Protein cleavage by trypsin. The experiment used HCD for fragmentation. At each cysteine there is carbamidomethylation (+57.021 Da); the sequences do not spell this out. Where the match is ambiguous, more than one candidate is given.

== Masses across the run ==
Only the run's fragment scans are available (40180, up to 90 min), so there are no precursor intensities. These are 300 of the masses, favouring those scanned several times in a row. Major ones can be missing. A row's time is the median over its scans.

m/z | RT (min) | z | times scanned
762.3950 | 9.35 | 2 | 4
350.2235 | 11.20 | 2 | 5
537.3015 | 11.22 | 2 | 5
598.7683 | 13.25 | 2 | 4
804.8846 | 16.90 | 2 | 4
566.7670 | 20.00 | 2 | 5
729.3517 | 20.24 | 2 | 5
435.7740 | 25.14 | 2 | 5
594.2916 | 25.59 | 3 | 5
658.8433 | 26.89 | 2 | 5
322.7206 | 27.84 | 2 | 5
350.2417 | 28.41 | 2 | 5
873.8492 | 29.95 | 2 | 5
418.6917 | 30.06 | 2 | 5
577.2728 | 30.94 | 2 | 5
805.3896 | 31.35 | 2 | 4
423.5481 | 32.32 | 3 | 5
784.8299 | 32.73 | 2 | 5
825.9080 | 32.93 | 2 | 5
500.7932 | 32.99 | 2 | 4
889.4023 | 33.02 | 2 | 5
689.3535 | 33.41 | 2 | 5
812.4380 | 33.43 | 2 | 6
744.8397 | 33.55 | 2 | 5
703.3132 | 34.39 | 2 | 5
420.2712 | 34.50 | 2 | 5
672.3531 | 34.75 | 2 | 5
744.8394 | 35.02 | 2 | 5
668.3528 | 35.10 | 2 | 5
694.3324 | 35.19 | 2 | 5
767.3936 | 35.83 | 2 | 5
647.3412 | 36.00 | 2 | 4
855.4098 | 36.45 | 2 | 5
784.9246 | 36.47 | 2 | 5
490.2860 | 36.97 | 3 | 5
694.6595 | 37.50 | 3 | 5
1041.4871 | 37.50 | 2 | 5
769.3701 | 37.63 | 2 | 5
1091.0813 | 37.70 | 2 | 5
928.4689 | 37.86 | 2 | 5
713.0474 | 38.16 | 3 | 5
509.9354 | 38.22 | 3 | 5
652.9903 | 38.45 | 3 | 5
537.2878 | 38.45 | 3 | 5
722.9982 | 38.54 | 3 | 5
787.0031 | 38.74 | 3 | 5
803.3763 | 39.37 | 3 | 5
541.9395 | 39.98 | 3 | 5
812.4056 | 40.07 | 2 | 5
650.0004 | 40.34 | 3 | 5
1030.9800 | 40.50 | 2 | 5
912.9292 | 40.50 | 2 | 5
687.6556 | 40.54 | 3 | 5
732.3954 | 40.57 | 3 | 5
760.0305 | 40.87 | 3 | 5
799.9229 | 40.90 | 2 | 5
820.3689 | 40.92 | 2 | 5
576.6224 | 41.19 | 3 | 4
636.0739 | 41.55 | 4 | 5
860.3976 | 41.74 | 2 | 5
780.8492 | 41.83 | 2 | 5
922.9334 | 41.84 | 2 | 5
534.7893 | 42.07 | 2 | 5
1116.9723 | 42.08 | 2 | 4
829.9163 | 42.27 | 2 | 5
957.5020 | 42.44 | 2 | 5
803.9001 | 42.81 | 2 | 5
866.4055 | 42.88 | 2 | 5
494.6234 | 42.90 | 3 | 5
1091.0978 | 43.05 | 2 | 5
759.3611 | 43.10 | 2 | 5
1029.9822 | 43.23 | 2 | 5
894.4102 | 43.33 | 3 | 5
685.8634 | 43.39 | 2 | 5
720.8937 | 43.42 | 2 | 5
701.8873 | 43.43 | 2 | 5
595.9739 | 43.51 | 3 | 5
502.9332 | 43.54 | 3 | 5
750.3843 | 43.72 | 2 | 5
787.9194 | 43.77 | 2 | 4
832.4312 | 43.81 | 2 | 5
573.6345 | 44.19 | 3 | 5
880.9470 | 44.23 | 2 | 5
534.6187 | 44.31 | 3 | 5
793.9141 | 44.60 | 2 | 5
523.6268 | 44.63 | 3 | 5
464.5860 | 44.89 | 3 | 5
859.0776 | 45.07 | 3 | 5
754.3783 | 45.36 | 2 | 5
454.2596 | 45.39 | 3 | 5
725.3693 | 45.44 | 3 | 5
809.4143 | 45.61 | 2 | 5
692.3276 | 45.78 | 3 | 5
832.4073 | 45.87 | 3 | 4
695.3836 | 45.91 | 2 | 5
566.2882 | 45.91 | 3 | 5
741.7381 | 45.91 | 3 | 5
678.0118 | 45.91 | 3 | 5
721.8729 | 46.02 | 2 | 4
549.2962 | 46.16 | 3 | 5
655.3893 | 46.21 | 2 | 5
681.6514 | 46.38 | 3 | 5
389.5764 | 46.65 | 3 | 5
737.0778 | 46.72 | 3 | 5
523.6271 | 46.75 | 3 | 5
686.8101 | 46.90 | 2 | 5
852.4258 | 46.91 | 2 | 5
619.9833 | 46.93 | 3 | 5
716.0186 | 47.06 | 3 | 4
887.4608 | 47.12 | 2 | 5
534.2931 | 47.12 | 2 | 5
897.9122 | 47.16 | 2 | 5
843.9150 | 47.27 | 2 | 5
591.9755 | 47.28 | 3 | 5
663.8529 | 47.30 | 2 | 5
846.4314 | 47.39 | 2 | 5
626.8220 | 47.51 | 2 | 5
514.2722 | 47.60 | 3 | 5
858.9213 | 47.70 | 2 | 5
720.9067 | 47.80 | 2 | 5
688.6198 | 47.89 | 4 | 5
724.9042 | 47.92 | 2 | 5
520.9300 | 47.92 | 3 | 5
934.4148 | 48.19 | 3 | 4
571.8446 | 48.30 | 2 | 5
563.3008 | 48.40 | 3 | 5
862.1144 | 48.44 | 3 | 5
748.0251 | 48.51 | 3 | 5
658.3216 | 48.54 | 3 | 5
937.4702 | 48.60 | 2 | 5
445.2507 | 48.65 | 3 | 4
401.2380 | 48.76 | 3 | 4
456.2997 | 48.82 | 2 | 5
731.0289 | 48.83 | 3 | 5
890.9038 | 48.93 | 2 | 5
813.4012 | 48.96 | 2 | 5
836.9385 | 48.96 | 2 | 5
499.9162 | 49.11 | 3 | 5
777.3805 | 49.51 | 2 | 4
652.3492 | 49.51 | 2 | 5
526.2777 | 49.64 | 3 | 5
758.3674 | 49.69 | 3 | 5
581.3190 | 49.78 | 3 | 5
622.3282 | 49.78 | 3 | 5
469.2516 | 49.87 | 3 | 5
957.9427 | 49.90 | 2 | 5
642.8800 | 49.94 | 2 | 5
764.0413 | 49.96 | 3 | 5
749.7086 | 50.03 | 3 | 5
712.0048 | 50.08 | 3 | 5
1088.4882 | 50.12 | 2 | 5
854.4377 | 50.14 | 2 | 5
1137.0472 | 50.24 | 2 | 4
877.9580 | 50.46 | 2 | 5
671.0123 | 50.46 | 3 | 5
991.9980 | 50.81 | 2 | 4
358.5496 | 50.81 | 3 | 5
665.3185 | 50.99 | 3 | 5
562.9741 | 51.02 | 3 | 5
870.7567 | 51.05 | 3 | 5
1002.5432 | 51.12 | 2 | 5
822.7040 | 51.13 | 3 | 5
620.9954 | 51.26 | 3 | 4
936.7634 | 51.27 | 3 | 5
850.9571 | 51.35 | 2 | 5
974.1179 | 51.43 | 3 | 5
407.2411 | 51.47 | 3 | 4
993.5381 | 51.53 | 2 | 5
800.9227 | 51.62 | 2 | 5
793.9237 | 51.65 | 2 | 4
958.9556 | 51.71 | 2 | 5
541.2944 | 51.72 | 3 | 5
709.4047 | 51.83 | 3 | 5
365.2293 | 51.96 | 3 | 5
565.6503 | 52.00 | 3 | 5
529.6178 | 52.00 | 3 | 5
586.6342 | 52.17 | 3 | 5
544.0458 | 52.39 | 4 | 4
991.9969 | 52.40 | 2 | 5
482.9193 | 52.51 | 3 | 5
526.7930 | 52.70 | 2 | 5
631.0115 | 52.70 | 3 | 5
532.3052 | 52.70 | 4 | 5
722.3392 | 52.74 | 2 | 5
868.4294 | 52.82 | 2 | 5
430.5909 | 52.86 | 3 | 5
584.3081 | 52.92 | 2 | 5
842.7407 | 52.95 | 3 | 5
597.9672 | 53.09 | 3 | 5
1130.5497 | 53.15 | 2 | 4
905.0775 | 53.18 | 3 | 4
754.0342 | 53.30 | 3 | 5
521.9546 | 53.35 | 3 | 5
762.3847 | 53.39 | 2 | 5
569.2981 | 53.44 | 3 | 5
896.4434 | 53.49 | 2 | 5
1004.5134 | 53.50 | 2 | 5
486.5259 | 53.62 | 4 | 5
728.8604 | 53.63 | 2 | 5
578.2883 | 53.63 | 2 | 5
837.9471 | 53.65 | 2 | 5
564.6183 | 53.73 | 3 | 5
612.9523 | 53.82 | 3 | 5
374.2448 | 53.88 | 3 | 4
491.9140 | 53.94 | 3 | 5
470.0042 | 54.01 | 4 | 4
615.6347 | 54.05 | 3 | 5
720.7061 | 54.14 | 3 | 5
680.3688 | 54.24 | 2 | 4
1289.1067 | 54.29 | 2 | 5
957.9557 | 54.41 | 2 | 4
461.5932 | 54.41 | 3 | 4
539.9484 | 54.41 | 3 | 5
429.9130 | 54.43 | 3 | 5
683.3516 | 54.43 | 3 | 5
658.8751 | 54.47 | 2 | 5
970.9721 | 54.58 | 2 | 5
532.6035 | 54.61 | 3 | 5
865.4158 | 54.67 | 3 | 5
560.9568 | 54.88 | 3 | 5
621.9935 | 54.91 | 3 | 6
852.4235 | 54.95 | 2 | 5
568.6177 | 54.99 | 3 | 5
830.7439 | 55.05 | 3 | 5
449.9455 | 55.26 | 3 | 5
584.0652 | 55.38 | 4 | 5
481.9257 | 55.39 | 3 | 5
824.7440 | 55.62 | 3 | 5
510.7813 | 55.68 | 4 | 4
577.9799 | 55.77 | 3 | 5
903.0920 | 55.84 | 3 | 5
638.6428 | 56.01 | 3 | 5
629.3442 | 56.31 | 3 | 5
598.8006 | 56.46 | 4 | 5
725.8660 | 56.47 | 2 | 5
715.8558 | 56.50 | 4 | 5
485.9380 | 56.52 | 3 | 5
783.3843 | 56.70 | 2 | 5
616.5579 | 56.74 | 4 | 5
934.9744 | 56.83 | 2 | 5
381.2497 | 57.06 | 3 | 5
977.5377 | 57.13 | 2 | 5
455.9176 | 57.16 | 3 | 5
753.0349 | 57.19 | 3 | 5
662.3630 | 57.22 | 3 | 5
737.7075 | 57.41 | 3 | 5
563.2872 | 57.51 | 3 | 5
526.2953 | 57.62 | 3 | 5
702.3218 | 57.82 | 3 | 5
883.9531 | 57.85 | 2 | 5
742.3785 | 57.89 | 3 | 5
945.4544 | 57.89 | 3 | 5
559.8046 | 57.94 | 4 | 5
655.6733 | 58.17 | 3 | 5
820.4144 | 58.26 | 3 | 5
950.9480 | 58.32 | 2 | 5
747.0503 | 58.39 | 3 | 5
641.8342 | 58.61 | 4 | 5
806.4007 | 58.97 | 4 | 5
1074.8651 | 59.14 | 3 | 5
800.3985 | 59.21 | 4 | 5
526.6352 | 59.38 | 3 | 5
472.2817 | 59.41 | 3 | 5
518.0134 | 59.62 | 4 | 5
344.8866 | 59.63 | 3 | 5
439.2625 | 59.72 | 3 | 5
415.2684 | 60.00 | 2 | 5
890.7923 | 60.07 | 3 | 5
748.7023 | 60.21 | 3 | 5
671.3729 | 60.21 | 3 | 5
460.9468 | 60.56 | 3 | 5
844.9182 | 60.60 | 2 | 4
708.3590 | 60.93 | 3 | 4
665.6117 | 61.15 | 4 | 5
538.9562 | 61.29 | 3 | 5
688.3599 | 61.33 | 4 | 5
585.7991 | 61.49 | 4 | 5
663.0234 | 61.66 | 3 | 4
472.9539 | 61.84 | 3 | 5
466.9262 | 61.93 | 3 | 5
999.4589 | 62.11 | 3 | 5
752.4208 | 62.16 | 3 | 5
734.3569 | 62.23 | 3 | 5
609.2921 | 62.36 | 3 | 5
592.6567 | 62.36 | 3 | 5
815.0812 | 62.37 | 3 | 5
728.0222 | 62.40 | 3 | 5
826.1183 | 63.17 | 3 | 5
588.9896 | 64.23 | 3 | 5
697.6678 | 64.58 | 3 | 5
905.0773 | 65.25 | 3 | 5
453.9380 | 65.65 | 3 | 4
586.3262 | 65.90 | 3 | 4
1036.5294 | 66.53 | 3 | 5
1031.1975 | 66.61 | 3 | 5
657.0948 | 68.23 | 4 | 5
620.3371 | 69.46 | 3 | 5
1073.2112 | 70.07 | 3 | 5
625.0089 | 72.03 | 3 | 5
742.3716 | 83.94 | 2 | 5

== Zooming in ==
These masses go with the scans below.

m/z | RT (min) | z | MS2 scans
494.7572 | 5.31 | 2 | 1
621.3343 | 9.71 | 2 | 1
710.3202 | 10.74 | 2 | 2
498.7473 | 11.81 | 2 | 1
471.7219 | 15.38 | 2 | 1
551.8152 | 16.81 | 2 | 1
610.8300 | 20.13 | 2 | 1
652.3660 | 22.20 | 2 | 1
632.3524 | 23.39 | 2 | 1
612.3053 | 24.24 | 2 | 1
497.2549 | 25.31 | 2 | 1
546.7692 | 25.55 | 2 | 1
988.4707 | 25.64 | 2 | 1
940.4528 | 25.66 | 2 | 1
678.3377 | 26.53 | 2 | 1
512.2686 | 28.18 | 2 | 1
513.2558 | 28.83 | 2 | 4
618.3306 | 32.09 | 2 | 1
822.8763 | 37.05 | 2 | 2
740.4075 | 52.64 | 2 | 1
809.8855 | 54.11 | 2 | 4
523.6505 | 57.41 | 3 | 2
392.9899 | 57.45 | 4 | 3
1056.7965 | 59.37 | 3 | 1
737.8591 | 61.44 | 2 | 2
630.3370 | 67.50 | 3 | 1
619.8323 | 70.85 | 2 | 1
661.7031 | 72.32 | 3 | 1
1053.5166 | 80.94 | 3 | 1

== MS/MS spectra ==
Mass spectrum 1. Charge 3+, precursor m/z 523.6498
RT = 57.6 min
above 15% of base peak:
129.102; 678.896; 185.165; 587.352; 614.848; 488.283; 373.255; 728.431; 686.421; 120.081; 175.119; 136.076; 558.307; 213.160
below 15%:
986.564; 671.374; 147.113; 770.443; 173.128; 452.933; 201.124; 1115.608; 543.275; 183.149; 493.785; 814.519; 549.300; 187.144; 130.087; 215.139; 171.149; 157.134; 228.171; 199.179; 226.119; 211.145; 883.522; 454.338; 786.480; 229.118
Call: IVKLEGDKVVDVVR (confidence 0.99)
Fragment ions:
175.119: y1
373.255: y3
488.283: y4
587.352: y5
686.421: y6
814.519: y7
986.564: y9
493.785: y9^2
1115.608: y10
558.307: y10^2
614.848: y11^2
678.896: y12^2
452.933: y12^3
728.431: y13^2
213.160: b2
454.338: b4
883.522: b8
549.300: y10-H2O^2
185.165: a2
228.171: VK internal

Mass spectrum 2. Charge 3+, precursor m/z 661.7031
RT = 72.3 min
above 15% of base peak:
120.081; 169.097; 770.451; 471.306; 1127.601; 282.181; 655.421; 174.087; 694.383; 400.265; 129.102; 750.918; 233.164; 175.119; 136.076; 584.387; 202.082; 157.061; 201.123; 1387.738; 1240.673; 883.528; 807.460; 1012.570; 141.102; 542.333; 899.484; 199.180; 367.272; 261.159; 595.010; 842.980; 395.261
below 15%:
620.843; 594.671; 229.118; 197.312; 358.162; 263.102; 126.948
Call: NSPAIIFIDEIDAIAPKR (confidence 0.99)
Fragment ions:
175.119: y1
400.265: y3
471.306: y4
584.387: y5
655.421: y6
770.451: y7
883.528: y8
1012.570: y9
1127.601: y10
1240.673: y11
620.843: y11^2
1387.738: y12
694.383: y12^2
750.918: y13^2
807.460: y14^2
842.980: y15^2
594.671: y16^3
202.082: b2
174.087: a2
141.102: PA-CO internal
169.097: PA internal
201.123: ID-CO internal
229.118: ID internal
233.164: IF-CO internal
261.159: IF internal
282.181: PAI internal
395.261: PAII internal
542.333: PAIIF internal
120.081: immonium F
595.010: y16^3 M+1

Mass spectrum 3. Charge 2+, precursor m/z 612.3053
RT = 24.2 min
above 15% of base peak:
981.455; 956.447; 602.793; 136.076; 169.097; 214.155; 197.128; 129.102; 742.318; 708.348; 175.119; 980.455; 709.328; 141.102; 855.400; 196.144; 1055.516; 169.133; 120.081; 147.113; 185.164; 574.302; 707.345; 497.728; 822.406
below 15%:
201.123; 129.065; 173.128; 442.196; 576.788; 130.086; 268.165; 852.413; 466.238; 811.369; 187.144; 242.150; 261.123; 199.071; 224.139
Call: APVTICSSNFK (confidence 0.90)
Fragment ions:
147.113: y1
742.318: y6
855.400: y7
956.447: y8
1055.516: y9
576.788: y10^2
169.097: b2
268.165: b3
129.102: y1-H2O
130.086: y1-NH3
141.102: a2
120.081: immonium F

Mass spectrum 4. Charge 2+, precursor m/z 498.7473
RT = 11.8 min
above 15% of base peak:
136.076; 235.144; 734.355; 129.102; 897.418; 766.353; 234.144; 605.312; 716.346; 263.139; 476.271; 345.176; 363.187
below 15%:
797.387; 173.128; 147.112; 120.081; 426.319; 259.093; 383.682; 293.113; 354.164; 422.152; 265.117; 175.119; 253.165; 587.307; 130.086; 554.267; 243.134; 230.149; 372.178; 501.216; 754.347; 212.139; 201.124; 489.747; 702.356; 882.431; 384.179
Call: VYEEIESK (confidence 0.99)
Fragment ions:
147.112: y1
234.144: y2
363.187: y3
476.271: y4
605.312: y5
734.355: y6
897.418: y7
263.139: b2
129.102: y1-H2O
130.086: y1-NH3
345.176: y3-H2O
587.307: y5-H2O
716.346: y6-H2O
235.144: a2
243.134: EI internal
259.093: EE internal
265.117: YE-CO internal
293.113: YE internal
354.164: EEI-H2O internal
372.178: EEI internal
422.152: YEE internal
501.216: EEIE internal
136.076: immonium Y

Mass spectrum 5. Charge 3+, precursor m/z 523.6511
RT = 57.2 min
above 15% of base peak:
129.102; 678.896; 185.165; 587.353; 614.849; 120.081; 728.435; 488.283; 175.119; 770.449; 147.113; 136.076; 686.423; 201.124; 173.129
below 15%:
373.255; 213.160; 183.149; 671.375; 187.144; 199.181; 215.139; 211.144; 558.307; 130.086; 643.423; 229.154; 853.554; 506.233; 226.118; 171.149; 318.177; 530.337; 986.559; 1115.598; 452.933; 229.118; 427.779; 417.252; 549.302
Same precursor as scan 1 and at about the same time. Recurring here: scan 1's y6, y9, y10, y10^2, y11^2, y12^2, y12^3 and y13^2.
Call: IVKLEGDKVVDVVR (confidence 0.99)
Fragment ions:
175.119: y1
373.255: y3
488.283: y4
587.353: y5
686.423: y6
986.559: y9
1115.598: y10
558.307: y10^2
614.849: y11^2
678.896: y12^2
452.933: y12^3
728.435: y13^2
213.160: b2
549.302: y10-H2O^2
185.165: a2

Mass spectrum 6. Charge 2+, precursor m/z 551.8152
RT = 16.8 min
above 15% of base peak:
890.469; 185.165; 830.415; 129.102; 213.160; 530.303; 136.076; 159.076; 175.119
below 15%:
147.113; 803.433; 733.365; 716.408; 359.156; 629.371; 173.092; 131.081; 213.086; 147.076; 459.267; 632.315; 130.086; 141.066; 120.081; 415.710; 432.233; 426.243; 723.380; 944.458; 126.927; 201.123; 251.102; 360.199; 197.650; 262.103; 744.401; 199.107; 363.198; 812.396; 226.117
Call: LVSSSVAVANR (confidence 0.99)
Fragment ions:
175.119: y1
360.199: y3
459.267: y4
530.303: y5
629.371: y6
716.408: y7
803.433: y8
890.469: y9
213.160: b2
185.165: a2
262.103: SSS internal

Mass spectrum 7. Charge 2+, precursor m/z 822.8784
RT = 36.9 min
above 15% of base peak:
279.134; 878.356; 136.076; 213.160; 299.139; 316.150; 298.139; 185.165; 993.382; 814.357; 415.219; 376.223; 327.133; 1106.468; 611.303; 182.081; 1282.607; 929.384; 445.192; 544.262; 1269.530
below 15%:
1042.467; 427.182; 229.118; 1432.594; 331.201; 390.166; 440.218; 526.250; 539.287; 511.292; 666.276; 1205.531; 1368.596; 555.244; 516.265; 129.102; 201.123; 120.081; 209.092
Call: LVYYIDPDNEEM[Oxidation]K (confidence 0.99)
Fragment ions:
666.276: y5
878.356: y7
993.382: y8
1106.468: y9
1269.530: y10
1432.594: y11
213.160: b2
376.223: b3
539.287: b4
129.102: y1-H2O
929.384: y8-CH4SO
1042.467: y9-CH4SO
1368.596: y11-CH4SO
1205.531: b10-NH3
185.165: a2
511.292: a4
814.357: prec-NH3^2
201.123: ID-CO internal
229.118: ID internal
299.139: YY-CO internal
327.133: YY internal
440.218: YYI internal
555.244: YYID internal
136.076: immonium Y

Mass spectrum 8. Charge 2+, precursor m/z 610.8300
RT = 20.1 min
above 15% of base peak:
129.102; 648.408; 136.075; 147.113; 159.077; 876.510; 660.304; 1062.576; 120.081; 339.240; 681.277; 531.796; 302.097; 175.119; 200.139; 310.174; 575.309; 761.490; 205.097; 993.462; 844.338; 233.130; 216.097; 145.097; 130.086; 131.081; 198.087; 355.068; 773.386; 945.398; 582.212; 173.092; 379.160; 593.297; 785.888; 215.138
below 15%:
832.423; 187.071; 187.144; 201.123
Call: ASGEDLPLKYK (confidence 0.99)
Fragment ions:
147.113: y1
310.174: y2
648.408: y5
761.490: y6
876.510: y7
1062.576: y9
531.796: y9^2
575.309: y10^2
159.077: b2
216.097: b3
129.102: y1-H2O
130.086: y1-NH3
198.087: b3-H2O
131.081: a2
187.071: GE internal
302.097: GED internal
339.240: PLK internal
136.075: immonium Y

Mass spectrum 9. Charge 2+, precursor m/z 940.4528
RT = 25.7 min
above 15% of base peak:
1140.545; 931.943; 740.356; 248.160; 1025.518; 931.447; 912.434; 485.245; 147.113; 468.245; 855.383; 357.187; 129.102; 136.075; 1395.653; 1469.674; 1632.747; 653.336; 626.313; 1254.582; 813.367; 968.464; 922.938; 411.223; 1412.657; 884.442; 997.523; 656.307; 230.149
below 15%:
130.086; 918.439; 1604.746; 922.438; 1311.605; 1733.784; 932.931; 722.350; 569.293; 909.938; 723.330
Call: [Acetyl]-TGRQPACVIDNGTGYTK (confidence 0.99)
Fragment ions:
147.113: y1
248.160: y2
411.223: y3
468.245: y4
569.293: y5
626.313: y6
740.356: y7
855.383: y8
968.464: y9
1395.653: y13
357.187: b3
485.245: b4
653.336: b6
813.367: b7
912.434: b8
1025.518: b9
1140.545: b10
1254.582: b11
1311.605: b12
656.307: b12^2
1412.657: b13
1469.674: b14
1632.747: b15
1733.784: b16
129.102: y1-H2O
130.086: y1-NH3
230.149: y2-H2O
722.350: y7-H2O
723.330: y7-NH3
884.442: a8
997.523: a9
1604.746: a15
931.447: prec-H2O^2
931.943: prec-NH3^2
136.075: immonium Y

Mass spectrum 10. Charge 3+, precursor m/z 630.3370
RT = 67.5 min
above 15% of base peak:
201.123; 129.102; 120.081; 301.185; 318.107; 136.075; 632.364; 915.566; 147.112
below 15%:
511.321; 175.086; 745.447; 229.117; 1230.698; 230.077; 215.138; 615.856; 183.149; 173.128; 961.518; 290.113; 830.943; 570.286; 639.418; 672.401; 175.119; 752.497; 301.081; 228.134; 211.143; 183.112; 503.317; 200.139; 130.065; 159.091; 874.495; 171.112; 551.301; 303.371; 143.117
Call: DNLNLISSASEIETLAAK (confidence 0.90)
Fragment ions:
147.112: y1
503.317: y5
632.364: y6
745.447: y7
874.495: y8
961.518: y9
230.077: b2
570.286: b5
129.102: y1-H2O
200.139: y2-H2O
201.123: y2-NH3
551.301: y11-H2O^2

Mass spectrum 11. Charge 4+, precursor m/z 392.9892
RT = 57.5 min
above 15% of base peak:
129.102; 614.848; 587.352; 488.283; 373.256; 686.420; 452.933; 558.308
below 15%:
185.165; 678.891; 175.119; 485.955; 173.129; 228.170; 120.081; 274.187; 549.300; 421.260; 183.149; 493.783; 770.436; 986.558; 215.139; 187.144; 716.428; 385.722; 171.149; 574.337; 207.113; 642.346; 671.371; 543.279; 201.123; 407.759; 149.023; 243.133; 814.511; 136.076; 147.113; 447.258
Same neutral mass as scan 1, at another charge and at about the same time. Recurring here: that scan's y6, y7, y9, y9^2, y10^2, y11^2, y12^2 and y12^3.
Call: IVKLEGDKVVDVVR (confidence 0.99)
Fragment ions:
175.119: y1
274.187: y2
373.256: y3
488.283: y4
587.352: y5
686.420: y6
814.511: y7
407.759: y7^2
986.558: y9
493.783: y9^2
558.308: y10^2
614.848: y11^2
678.891: y12^2
452.933: y12^3
485.955: y13^3
549.300: y10-H2O^2
185.165: a2
215.139: LE-CO internal
228.170: VK internal
243.133: LE internal

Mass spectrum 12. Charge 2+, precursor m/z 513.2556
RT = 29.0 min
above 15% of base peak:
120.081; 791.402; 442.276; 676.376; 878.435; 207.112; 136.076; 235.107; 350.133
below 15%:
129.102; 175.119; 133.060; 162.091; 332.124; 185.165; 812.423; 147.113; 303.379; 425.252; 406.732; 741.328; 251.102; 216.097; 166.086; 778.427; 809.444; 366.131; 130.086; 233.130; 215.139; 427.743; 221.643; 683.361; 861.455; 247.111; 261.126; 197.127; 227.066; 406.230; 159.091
Call: FSDYAPLGR (confidence 0.99)
Fragment ions:
175.119: y1
442.276: y4
221.643: y4^2
676.376: y6
791.402: y7
878.435: y8
235.107: b2
350.133: b3
425.252: y4-NH3
332.124: b3-H2O
207.112: a2
366.131: SDY internal
120.081: immonium F
136.076: immonium Y

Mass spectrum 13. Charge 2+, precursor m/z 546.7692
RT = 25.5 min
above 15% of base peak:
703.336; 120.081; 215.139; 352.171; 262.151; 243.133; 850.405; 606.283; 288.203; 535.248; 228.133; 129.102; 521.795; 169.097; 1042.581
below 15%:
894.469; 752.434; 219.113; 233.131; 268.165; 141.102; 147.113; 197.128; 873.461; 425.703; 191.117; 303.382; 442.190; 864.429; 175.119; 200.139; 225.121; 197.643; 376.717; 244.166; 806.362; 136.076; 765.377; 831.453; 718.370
Call: EIFPAGTDSR (confidence 0.95)
Fragment ions:
175.119: y1
262.151: y2
535.248: y5
606.283: y6
703.336: y7
352.171: y7^2
850.405: y8
425.703: y8^2
243.133: b2
225.121: b2-H2O
215.139: a2
141.102: PA-CO internal
169.097: PA internal
442.190: PAGTD internal
120.081: immonium F

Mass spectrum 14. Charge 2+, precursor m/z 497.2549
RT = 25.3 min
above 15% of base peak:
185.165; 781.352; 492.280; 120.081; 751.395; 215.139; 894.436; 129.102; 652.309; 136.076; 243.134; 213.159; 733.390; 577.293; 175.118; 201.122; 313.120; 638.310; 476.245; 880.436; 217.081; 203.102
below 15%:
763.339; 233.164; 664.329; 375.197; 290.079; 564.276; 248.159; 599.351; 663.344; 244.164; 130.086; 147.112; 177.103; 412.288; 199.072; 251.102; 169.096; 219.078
Call: VLECPFTK (confidence 0.90)
Fragment ions:
147.112: y1
248.159: y2
492.280: y4
652.309: y5
781.352: y6
894.436: y7
213.159: b2
129.102: y1-H2O
130.086: y1-NH3
763.339: y6-H2O
185.165: a2
215.139: LE-CO internal
243.134: LE internal
290.079: EC internal
120.081: immonium F

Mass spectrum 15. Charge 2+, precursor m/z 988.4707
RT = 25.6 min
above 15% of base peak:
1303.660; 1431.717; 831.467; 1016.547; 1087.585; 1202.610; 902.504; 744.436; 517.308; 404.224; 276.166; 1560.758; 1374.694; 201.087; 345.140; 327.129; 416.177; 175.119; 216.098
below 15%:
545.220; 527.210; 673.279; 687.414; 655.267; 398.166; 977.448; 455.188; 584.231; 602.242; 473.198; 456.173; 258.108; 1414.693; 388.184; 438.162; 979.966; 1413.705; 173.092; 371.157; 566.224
Call: AESGAEGATDANASGGILQTR (confidence 0.98)
Fragment ions:
175.119: y1
276.166: y2
404.224: y3
517.308: y4
687.414: y6
744.436: y7
831.467: y8
902.504: y9
1016.547: y10
1087.585: y11
1202.610: y12
1303.660: y13
1374.694: y14
1431.717: y15
1560.758: y16
201.087: b2
345.140: b4
416.177: b5
545.220: b6
602.242: b7
673.279: b8
1413.705: y15-H2O
1414.693: y15-NH3
327.129: b4-H2O
398.166: b5-H2O
527.210: b6-H2O
584.231: b7-H2O
655.267: b8-H2O
173.092: a2
388.184: a5
216.098: SGA internal
258.108: GAE internal

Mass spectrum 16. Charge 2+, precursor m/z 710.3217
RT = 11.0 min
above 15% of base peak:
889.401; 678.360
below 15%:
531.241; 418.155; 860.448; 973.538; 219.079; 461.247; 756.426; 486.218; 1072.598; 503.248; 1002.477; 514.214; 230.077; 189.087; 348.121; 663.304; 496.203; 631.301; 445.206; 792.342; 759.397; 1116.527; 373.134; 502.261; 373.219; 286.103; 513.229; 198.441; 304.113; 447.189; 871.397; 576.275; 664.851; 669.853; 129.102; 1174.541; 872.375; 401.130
Call: STDNLPESDAQSR (confidence 0.99)
Fragment ions:
461.247: y4
576.275: y5
663.304: y6
792.342: y7
889.401: y8
445.206: y8^2
1002.477: y9
1116.527: y10
189.087: b2
304.113: b3
418.155: b4
531.241: b5
871.397: y8-H2O
872.375: y8-NH3
286.103: b3-H2O
401.130: b4-NH3
513.229: b5-H2O
514.214: b5-NH3
503.248: a5
230.077: DN internal

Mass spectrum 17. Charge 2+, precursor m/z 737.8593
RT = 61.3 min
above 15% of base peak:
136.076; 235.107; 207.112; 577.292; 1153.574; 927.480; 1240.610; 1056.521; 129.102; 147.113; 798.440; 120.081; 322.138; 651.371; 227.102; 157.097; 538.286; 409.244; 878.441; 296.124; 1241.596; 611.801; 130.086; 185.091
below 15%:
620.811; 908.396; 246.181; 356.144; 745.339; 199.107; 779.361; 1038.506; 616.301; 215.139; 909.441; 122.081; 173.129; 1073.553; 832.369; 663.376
Call: YASPEEFLEYVK (confidence 0.99)
Fragment ions:
147.113: y1
246.181: y2
409.244: y3
538.286: y4
651.371: y5
798.440: y6
927.480: y7
1056.521: y8
1153.574: y9
577.292: y9^2
1240.610: y10
620.811: y10^2
235.107: b2
322.138: b3
129.102: y1-H2O
130.086: y1-NH3
1038.506: y8-H2O
611.801: y10-H2O^2
207.112: a2
157.097: SP-CO internal
185.091: SP internal
199.107: PE-CO internal
227.102: PE internal
356.144: PEE internal
745.339: PEEFLE internal
120.081: immonium F
136.076: immonium Y

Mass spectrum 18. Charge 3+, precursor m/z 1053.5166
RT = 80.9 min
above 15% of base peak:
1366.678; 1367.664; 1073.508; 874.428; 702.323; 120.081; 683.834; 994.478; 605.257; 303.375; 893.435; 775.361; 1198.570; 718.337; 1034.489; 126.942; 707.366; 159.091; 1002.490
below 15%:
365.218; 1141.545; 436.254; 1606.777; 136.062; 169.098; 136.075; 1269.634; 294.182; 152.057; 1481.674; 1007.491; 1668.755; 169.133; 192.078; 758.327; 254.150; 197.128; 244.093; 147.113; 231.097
Call: no peptide assigned

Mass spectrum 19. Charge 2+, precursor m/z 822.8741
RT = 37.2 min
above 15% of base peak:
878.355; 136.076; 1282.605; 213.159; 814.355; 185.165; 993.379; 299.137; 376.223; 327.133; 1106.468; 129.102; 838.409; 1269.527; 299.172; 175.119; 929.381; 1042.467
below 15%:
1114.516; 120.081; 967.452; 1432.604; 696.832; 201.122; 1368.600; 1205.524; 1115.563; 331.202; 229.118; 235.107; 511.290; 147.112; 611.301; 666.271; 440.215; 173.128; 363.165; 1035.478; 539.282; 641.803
Same precursor as scan 7 and at about the same time. Shared peaks include that scan's b3, b4, y5, y7, y8, y9, y10 and y11.
Call: LVYYIDPDNEEM[Oxidation]K (confidence 0.99)
Fragment ions:
147.112: y1
666.271: y5
878.355: y7
993.379: y8
1106.468: y9
1269.527: y10
1432.604: y11
213.159: b2
376.223: b3
539.282: b4
129.102: y1-H2O
929.381: y8-CH4SO
1042.467: y9-CH4SO
1368.600: y11-CH4SO
1205.524: b10-NH3
185.165: a2
511.290: a4
814.355: prec-NH3^2
201.122: ID-CO internal
229.118: ID internal
299.137: YY-CO internal
327.133: YY internal
440.215: YYI internal
136.076: immonium Y

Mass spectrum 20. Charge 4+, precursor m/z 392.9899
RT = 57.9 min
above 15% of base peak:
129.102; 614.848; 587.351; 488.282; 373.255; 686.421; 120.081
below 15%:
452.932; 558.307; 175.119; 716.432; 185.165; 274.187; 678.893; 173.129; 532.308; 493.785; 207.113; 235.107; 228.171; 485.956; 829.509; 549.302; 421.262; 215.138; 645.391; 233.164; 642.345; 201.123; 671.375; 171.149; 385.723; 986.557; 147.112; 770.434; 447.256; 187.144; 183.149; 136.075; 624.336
Same neutral mass as scan 5, in a different charge state. The peaks in common include that scan's y4, y5, y6, y9, y10^2, y11^2, y12^2 and y12^3.
Call: IVKLEGDKVVDVVR (confidence 0.99)
Fragment ions:
175.119: y1
274.187: y2
373.255: y3
488.282: y4
587.351: y5
686.421: y6
986.557: y9
493.785: y9^2
558.307: y10^2
614.848: y11^2
678.893: y12^2
452.932: y12^3
485.956: y13^3
549.302: y10-H2O^2
185.165: a2
228.171: VK internal

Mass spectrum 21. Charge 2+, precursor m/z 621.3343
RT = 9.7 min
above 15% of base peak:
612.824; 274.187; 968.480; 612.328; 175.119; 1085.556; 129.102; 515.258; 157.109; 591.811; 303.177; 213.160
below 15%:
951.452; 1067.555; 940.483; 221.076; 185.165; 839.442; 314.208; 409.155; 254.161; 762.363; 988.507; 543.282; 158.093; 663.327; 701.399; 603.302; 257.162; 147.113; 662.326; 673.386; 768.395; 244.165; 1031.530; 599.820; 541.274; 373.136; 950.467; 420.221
Call: RPGTEINAEVR (confidence 0.99)
Fragment ions:
175.119: y1
274.187: y2
701.399: y6
988.507: y9
1085.556: y10
543.282: y10^2
254.161: b2
541.274: b5
768.395: b7
839.442: b8
420.221: b8^2
968.480: b9
1067.555: b10
157.109: y1-H2O
158.093: y1-NH3
257.162: y2-NH3
950.467: b9-H2O
951.452: b9-NH3
940.483: a9
612.328: prec-H2O^2
612.824: prec-NH3^2

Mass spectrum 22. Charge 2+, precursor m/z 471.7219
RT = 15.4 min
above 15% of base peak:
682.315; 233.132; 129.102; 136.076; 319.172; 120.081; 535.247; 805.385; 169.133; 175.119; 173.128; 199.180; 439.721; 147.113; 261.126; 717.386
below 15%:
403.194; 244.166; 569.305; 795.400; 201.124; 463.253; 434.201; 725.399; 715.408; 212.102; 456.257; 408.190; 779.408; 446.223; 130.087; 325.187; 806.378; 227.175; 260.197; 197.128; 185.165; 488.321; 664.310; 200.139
Call: M[Oxidation]IFTDGSR (confidence 0.99)
Fragment ions:
175.119: y1
319.172: y3
434.201: y4
535.247: y5
682.315: y6
795.400: y7
261.126: b2
408.190: b3
664.310: y6-H2O
197.128: b2-CH4SO
233.132: a2
439.721: prec-CH4SO^2
120.081: immonium F

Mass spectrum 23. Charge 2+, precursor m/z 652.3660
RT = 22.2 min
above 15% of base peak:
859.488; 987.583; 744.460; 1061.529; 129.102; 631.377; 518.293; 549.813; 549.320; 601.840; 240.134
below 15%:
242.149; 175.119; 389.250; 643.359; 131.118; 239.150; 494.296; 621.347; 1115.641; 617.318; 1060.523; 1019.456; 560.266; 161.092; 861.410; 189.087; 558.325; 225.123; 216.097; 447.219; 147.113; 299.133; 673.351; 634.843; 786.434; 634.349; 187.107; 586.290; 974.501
Call: TSQKDLIETIR (confidence 0.99)
Fragment ions:
175.119: y1
389.250: y3
518.293: y4
631.377: y5
744.460: y6
859.488: y7
987.583: y8
494.296: y8^2
1115.641: y9
558.325: y9^2
601.840: y10^2
189.087: b2
560.266: b5
673.351: b6
786.434: b7
549.320: y9-H2O^2
549.813: y9-NH3^2
299.133: b3-H2O
161.092: a2
643.359: prec-H2O^2
216.097: SQ internal

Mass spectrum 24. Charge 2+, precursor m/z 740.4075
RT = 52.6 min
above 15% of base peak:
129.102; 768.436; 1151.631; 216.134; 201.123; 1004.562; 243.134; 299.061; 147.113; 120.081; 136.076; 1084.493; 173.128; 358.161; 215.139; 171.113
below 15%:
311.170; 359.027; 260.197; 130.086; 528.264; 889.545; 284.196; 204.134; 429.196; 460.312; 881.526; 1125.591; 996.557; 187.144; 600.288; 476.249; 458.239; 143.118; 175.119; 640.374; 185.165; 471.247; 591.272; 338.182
Call: [Acetyl]-ASKFDSTQLSLLK (confidence 0.99)
Fragment ions:
147.113: y1
260.197: y2
460.312: y4
889.545: y8
1004.562: y9
1151.631: y10
640.374: y11^2
476.249: b4
591.272: b5
129.102: y1-H2O
130.086: y1-NH3
311.170: b3-H2O
458.239: b4-H2O
120.081: immonium F

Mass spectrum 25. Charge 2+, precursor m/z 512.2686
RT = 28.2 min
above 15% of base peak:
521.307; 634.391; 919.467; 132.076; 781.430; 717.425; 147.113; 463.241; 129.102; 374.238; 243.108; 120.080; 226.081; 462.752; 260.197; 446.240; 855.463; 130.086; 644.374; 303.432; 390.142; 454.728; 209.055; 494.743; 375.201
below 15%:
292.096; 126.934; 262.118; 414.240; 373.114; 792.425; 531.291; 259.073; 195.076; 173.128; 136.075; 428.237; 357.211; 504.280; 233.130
Call: NQM[Oxidation]IFNLK (confidence 0.98)
Fragment ions:
147.113: y1
260.197: y2
374.238: y3
521.307: y4
634.391: y5
781.430: y6
243.108: b2
390.142: b3
129.102: y1-H2O
130.086: y1-NH3
357.211: y3-NH3
504.280: y4-NH3
717.425: y6-CH4SO
226.081: b2-NH3
373.114: b3-NH3
262.118: FN internal
375.201: IFN internal
120.080: immonium F

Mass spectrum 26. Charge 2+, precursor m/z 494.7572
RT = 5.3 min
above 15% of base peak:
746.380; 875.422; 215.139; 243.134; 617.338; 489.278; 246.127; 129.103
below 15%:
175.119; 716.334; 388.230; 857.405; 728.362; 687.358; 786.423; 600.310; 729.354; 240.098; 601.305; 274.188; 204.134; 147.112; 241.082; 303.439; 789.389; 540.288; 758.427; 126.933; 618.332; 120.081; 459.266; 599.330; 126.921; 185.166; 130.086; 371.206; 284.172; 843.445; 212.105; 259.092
Call: IEEQTNVR (confidence 0.99)
Fragment ions:
175.119: y1
274.188: y2
388.230: y3
489.278: y4
617.338: y5
746.380: y6
875.422: y7
243.134: b2
371.206: y3-NH3
599.330: y5-H2O
600.310: y5-NH3
729.354: y6-NH3
857.405: y7-H2O
215.139: a2
241.082: EE-H2O internal
259.092: EE internal

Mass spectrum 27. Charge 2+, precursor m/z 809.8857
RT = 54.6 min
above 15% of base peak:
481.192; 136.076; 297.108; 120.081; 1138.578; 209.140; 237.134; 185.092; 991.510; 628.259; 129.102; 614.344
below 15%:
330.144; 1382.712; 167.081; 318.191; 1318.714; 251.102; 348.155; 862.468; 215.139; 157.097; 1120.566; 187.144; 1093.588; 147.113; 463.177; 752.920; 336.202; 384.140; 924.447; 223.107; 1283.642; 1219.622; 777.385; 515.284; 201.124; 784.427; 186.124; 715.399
Call: LTGKDVTFEFPSYD (confidence 0.99)
Fragment ions:
297.108: y2
384.140: y3
481.192: y4
628.259: y5
215.139: b2
515.284: b5
715.399: b7
862.468: b8
991.510: b9
1138.578: b10
1120.566: b10-H2O
187.144: a2
157.097: PS-CO internal
167.081: PS-H2O internal
185.092: PS internal
186.124: GK internal
201.124: VT internal
223.107: SY-CO internal
251.102: SY internal
330.144: PSY-H2O internal
348.155: PSY internal
120.081: immonium F
136.076: immonium Y

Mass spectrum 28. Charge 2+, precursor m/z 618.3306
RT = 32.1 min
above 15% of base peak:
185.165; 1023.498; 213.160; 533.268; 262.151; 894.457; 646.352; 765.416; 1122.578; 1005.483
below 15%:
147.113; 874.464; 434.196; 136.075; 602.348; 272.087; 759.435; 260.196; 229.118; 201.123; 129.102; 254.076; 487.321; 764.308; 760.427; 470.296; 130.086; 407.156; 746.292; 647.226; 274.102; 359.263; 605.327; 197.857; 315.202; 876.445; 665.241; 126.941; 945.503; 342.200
Call: IVEEYDQVLK (confidence 0.99)
Fragment ions:
147.113: y1
260.196: y2
359.263: y3
487.321: y4
602.348: y5
765.416: y6
894.457: y7
1023.498: y8
1122.578: y9
213.160: b2
342.200: b3
129.102: y1-H2O
130.086: y1-NH3
470.296: y4-NH3
876.445: y7-H2O
1005.483: y8-H2O
185.165: a2
201.123: VE-CO internal
229.118: VE internal
407.156: YDQ internal
136.075: immonium Y

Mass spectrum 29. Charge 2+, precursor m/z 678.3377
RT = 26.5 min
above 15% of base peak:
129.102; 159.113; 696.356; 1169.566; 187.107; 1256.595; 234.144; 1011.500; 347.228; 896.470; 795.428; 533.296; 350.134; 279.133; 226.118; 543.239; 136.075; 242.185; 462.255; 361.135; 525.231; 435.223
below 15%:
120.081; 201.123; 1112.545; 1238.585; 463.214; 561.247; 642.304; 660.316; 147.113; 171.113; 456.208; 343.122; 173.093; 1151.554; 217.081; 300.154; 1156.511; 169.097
Call: VSGTDTVYADIKS (confidence 0.99)
Fragment ions:
234.144: y2
347.228: y3
462.255: y4
533.296: y5
696.356: y6
795.428: y7
896.470: y8
1011.500: y9
1112.545: y10
1169.566: y11
1256.595: y12
187.107: b2
561.247: b6
660.316: b7
1151.554: y11-H2O
1238.585: y12-H2O
169.097: b2-H2O
226.118: b3-H2O
543.239: b6-H2O
642.304: b7-H2O
159.113: a2
201.123: TV internal
217.081: TD internal
242.185: IK internal
300.154: ADI internal
350.134: YAD internal
361.135: SGTD internal
435.223: TVYA internal
463.214: YADI internal
136.075: immonium Y

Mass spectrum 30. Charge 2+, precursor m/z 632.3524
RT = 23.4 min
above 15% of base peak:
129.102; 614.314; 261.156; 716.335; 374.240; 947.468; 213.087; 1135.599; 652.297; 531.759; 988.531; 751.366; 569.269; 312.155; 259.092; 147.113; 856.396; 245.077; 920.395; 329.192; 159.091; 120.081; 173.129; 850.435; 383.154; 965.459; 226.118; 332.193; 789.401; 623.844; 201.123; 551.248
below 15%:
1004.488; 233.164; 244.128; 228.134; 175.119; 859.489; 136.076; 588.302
Call: KFEETALLGQK (confidence 0.99)
Fragment ions:
147.113: y1
332.193: y3
859.489: y8
988.531: y9
1135.599: y10
129.102: y1-H2O
120.081: immonium F

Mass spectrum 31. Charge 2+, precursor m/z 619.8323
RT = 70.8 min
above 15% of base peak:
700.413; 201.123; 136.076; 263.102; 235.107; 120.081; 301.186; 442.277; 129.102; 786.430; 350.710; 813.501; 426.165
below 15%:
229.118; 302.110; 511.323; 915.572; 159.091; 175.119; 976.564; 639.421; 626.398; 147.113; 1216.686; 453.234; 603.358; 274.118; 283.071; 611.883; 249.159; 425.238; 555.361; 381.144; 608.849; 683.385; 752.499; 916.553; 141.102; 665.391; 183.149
Call: [Gln->pyro-Glu]-QIDICALGPLR (confidence 0.90)
Fragment ions:
175.119: y1
442.277: y4
555.361: y5
626.398: y6
786.430: y7
453.234: b4
425.238: a4

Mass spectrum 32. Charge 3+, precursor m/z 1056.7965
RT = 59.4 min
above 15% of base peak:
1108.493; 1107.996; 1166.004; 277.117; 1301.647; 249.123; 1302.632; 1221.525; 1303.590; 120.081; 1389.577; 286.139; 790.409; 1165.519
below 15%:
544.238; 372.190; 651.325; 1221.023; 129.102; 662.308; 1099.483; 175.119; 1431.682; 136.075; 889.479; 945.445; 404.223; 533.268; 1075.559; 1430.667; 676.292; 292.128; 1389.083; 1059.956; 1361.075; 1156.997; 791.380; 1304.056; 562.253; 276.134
Call: EFLGDFQDPN[Deamidated]DEEAEEPEWVKEETQR picked at isotope +1 (confidence 0.85)
Fragment ions:
175.119: y1
404.223: y3
533.268: y4
662.308: y5
790.409: y6
889.479: y7
1075.559: y8
1301.647: y10
651.325: y10^2
1430.667: y11
1059.956: y17^2
1108.493: y18^2
1166.004: y19^2
1361.075: y22^2
1389.577: y23^2
277.117: b2
562.253: b5
1099.483: y18-H2O^2
1156.997: y19-H2O^2
1221.023: y20-H2O^2
1221.525: y20-NH3^2
372.190: b3-H2O
544.238: b5-H2O
249.123: a2
276.134: FQ internal
286.139: LGD internal
120.081: immonium F
1431.682: y11 M+1

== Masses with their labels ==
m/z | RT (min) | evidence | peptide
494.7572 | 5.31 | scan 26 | IEEQTNVR
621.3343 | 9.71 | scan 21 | RPGTEINAEVR
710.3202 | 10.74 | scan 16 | STDNLPESDAQSR
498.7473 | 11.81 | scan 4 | VYEEIESK
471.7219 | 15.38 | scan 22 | M[Oxidation]IFTDGSR
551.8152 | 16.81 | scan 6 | LVSSSVAVANR
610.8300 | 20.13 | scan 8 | ASGEDLPLKYK
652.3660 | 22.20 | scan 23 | TSQKDLIETIR
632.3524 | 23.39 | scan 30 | KFEETALLGQK
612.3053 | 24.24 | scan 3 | APVTICSSNFK
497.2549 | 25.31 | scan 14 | VLECPFTK
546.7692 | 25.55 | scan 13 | EIFPAGTDSR
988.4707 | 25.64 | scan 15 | AESGAEGATDANASGGILQTR
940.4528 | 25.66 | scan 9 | [Acetyl]-TGRQPACVIDNGTGYTK
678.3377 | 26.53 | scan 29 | VSGTDTVYADIKS
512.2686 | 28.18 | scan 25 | NQM[Oxidation]IFNLK
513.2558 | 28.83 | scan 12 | FSDYAPLGR
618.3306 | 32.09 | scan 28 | IVEEYDQVLK
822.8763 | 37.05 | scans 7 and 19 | LVYYIDPDNEEM[Oxidation]K
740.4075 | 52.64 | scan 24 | [Acetyl]-ASKFDSTQLSLLK
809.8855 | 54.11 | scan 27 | LTGKDVTFEFPSYD
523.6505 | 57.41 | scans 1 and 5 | IVKLEGDKVVDVVR
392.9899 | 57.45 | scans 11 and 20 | IVKLEGDKVVDVVR
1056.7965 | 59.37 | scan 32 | EFLGDFQDPN[Deamidated]DEEAEEPEWVKEETQR picked at isotope +1
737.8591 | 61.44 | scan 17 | YASPEEFLEYVK
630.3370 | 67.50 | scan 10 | DNLNLISSASEIETLAAK
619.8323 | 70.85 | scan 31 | [Gln->pyro-Glu]-QIDICALGPLR
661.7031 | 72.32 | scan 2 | NSPAIIFIDEIDAIAPKR
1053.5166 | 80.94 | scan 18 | no label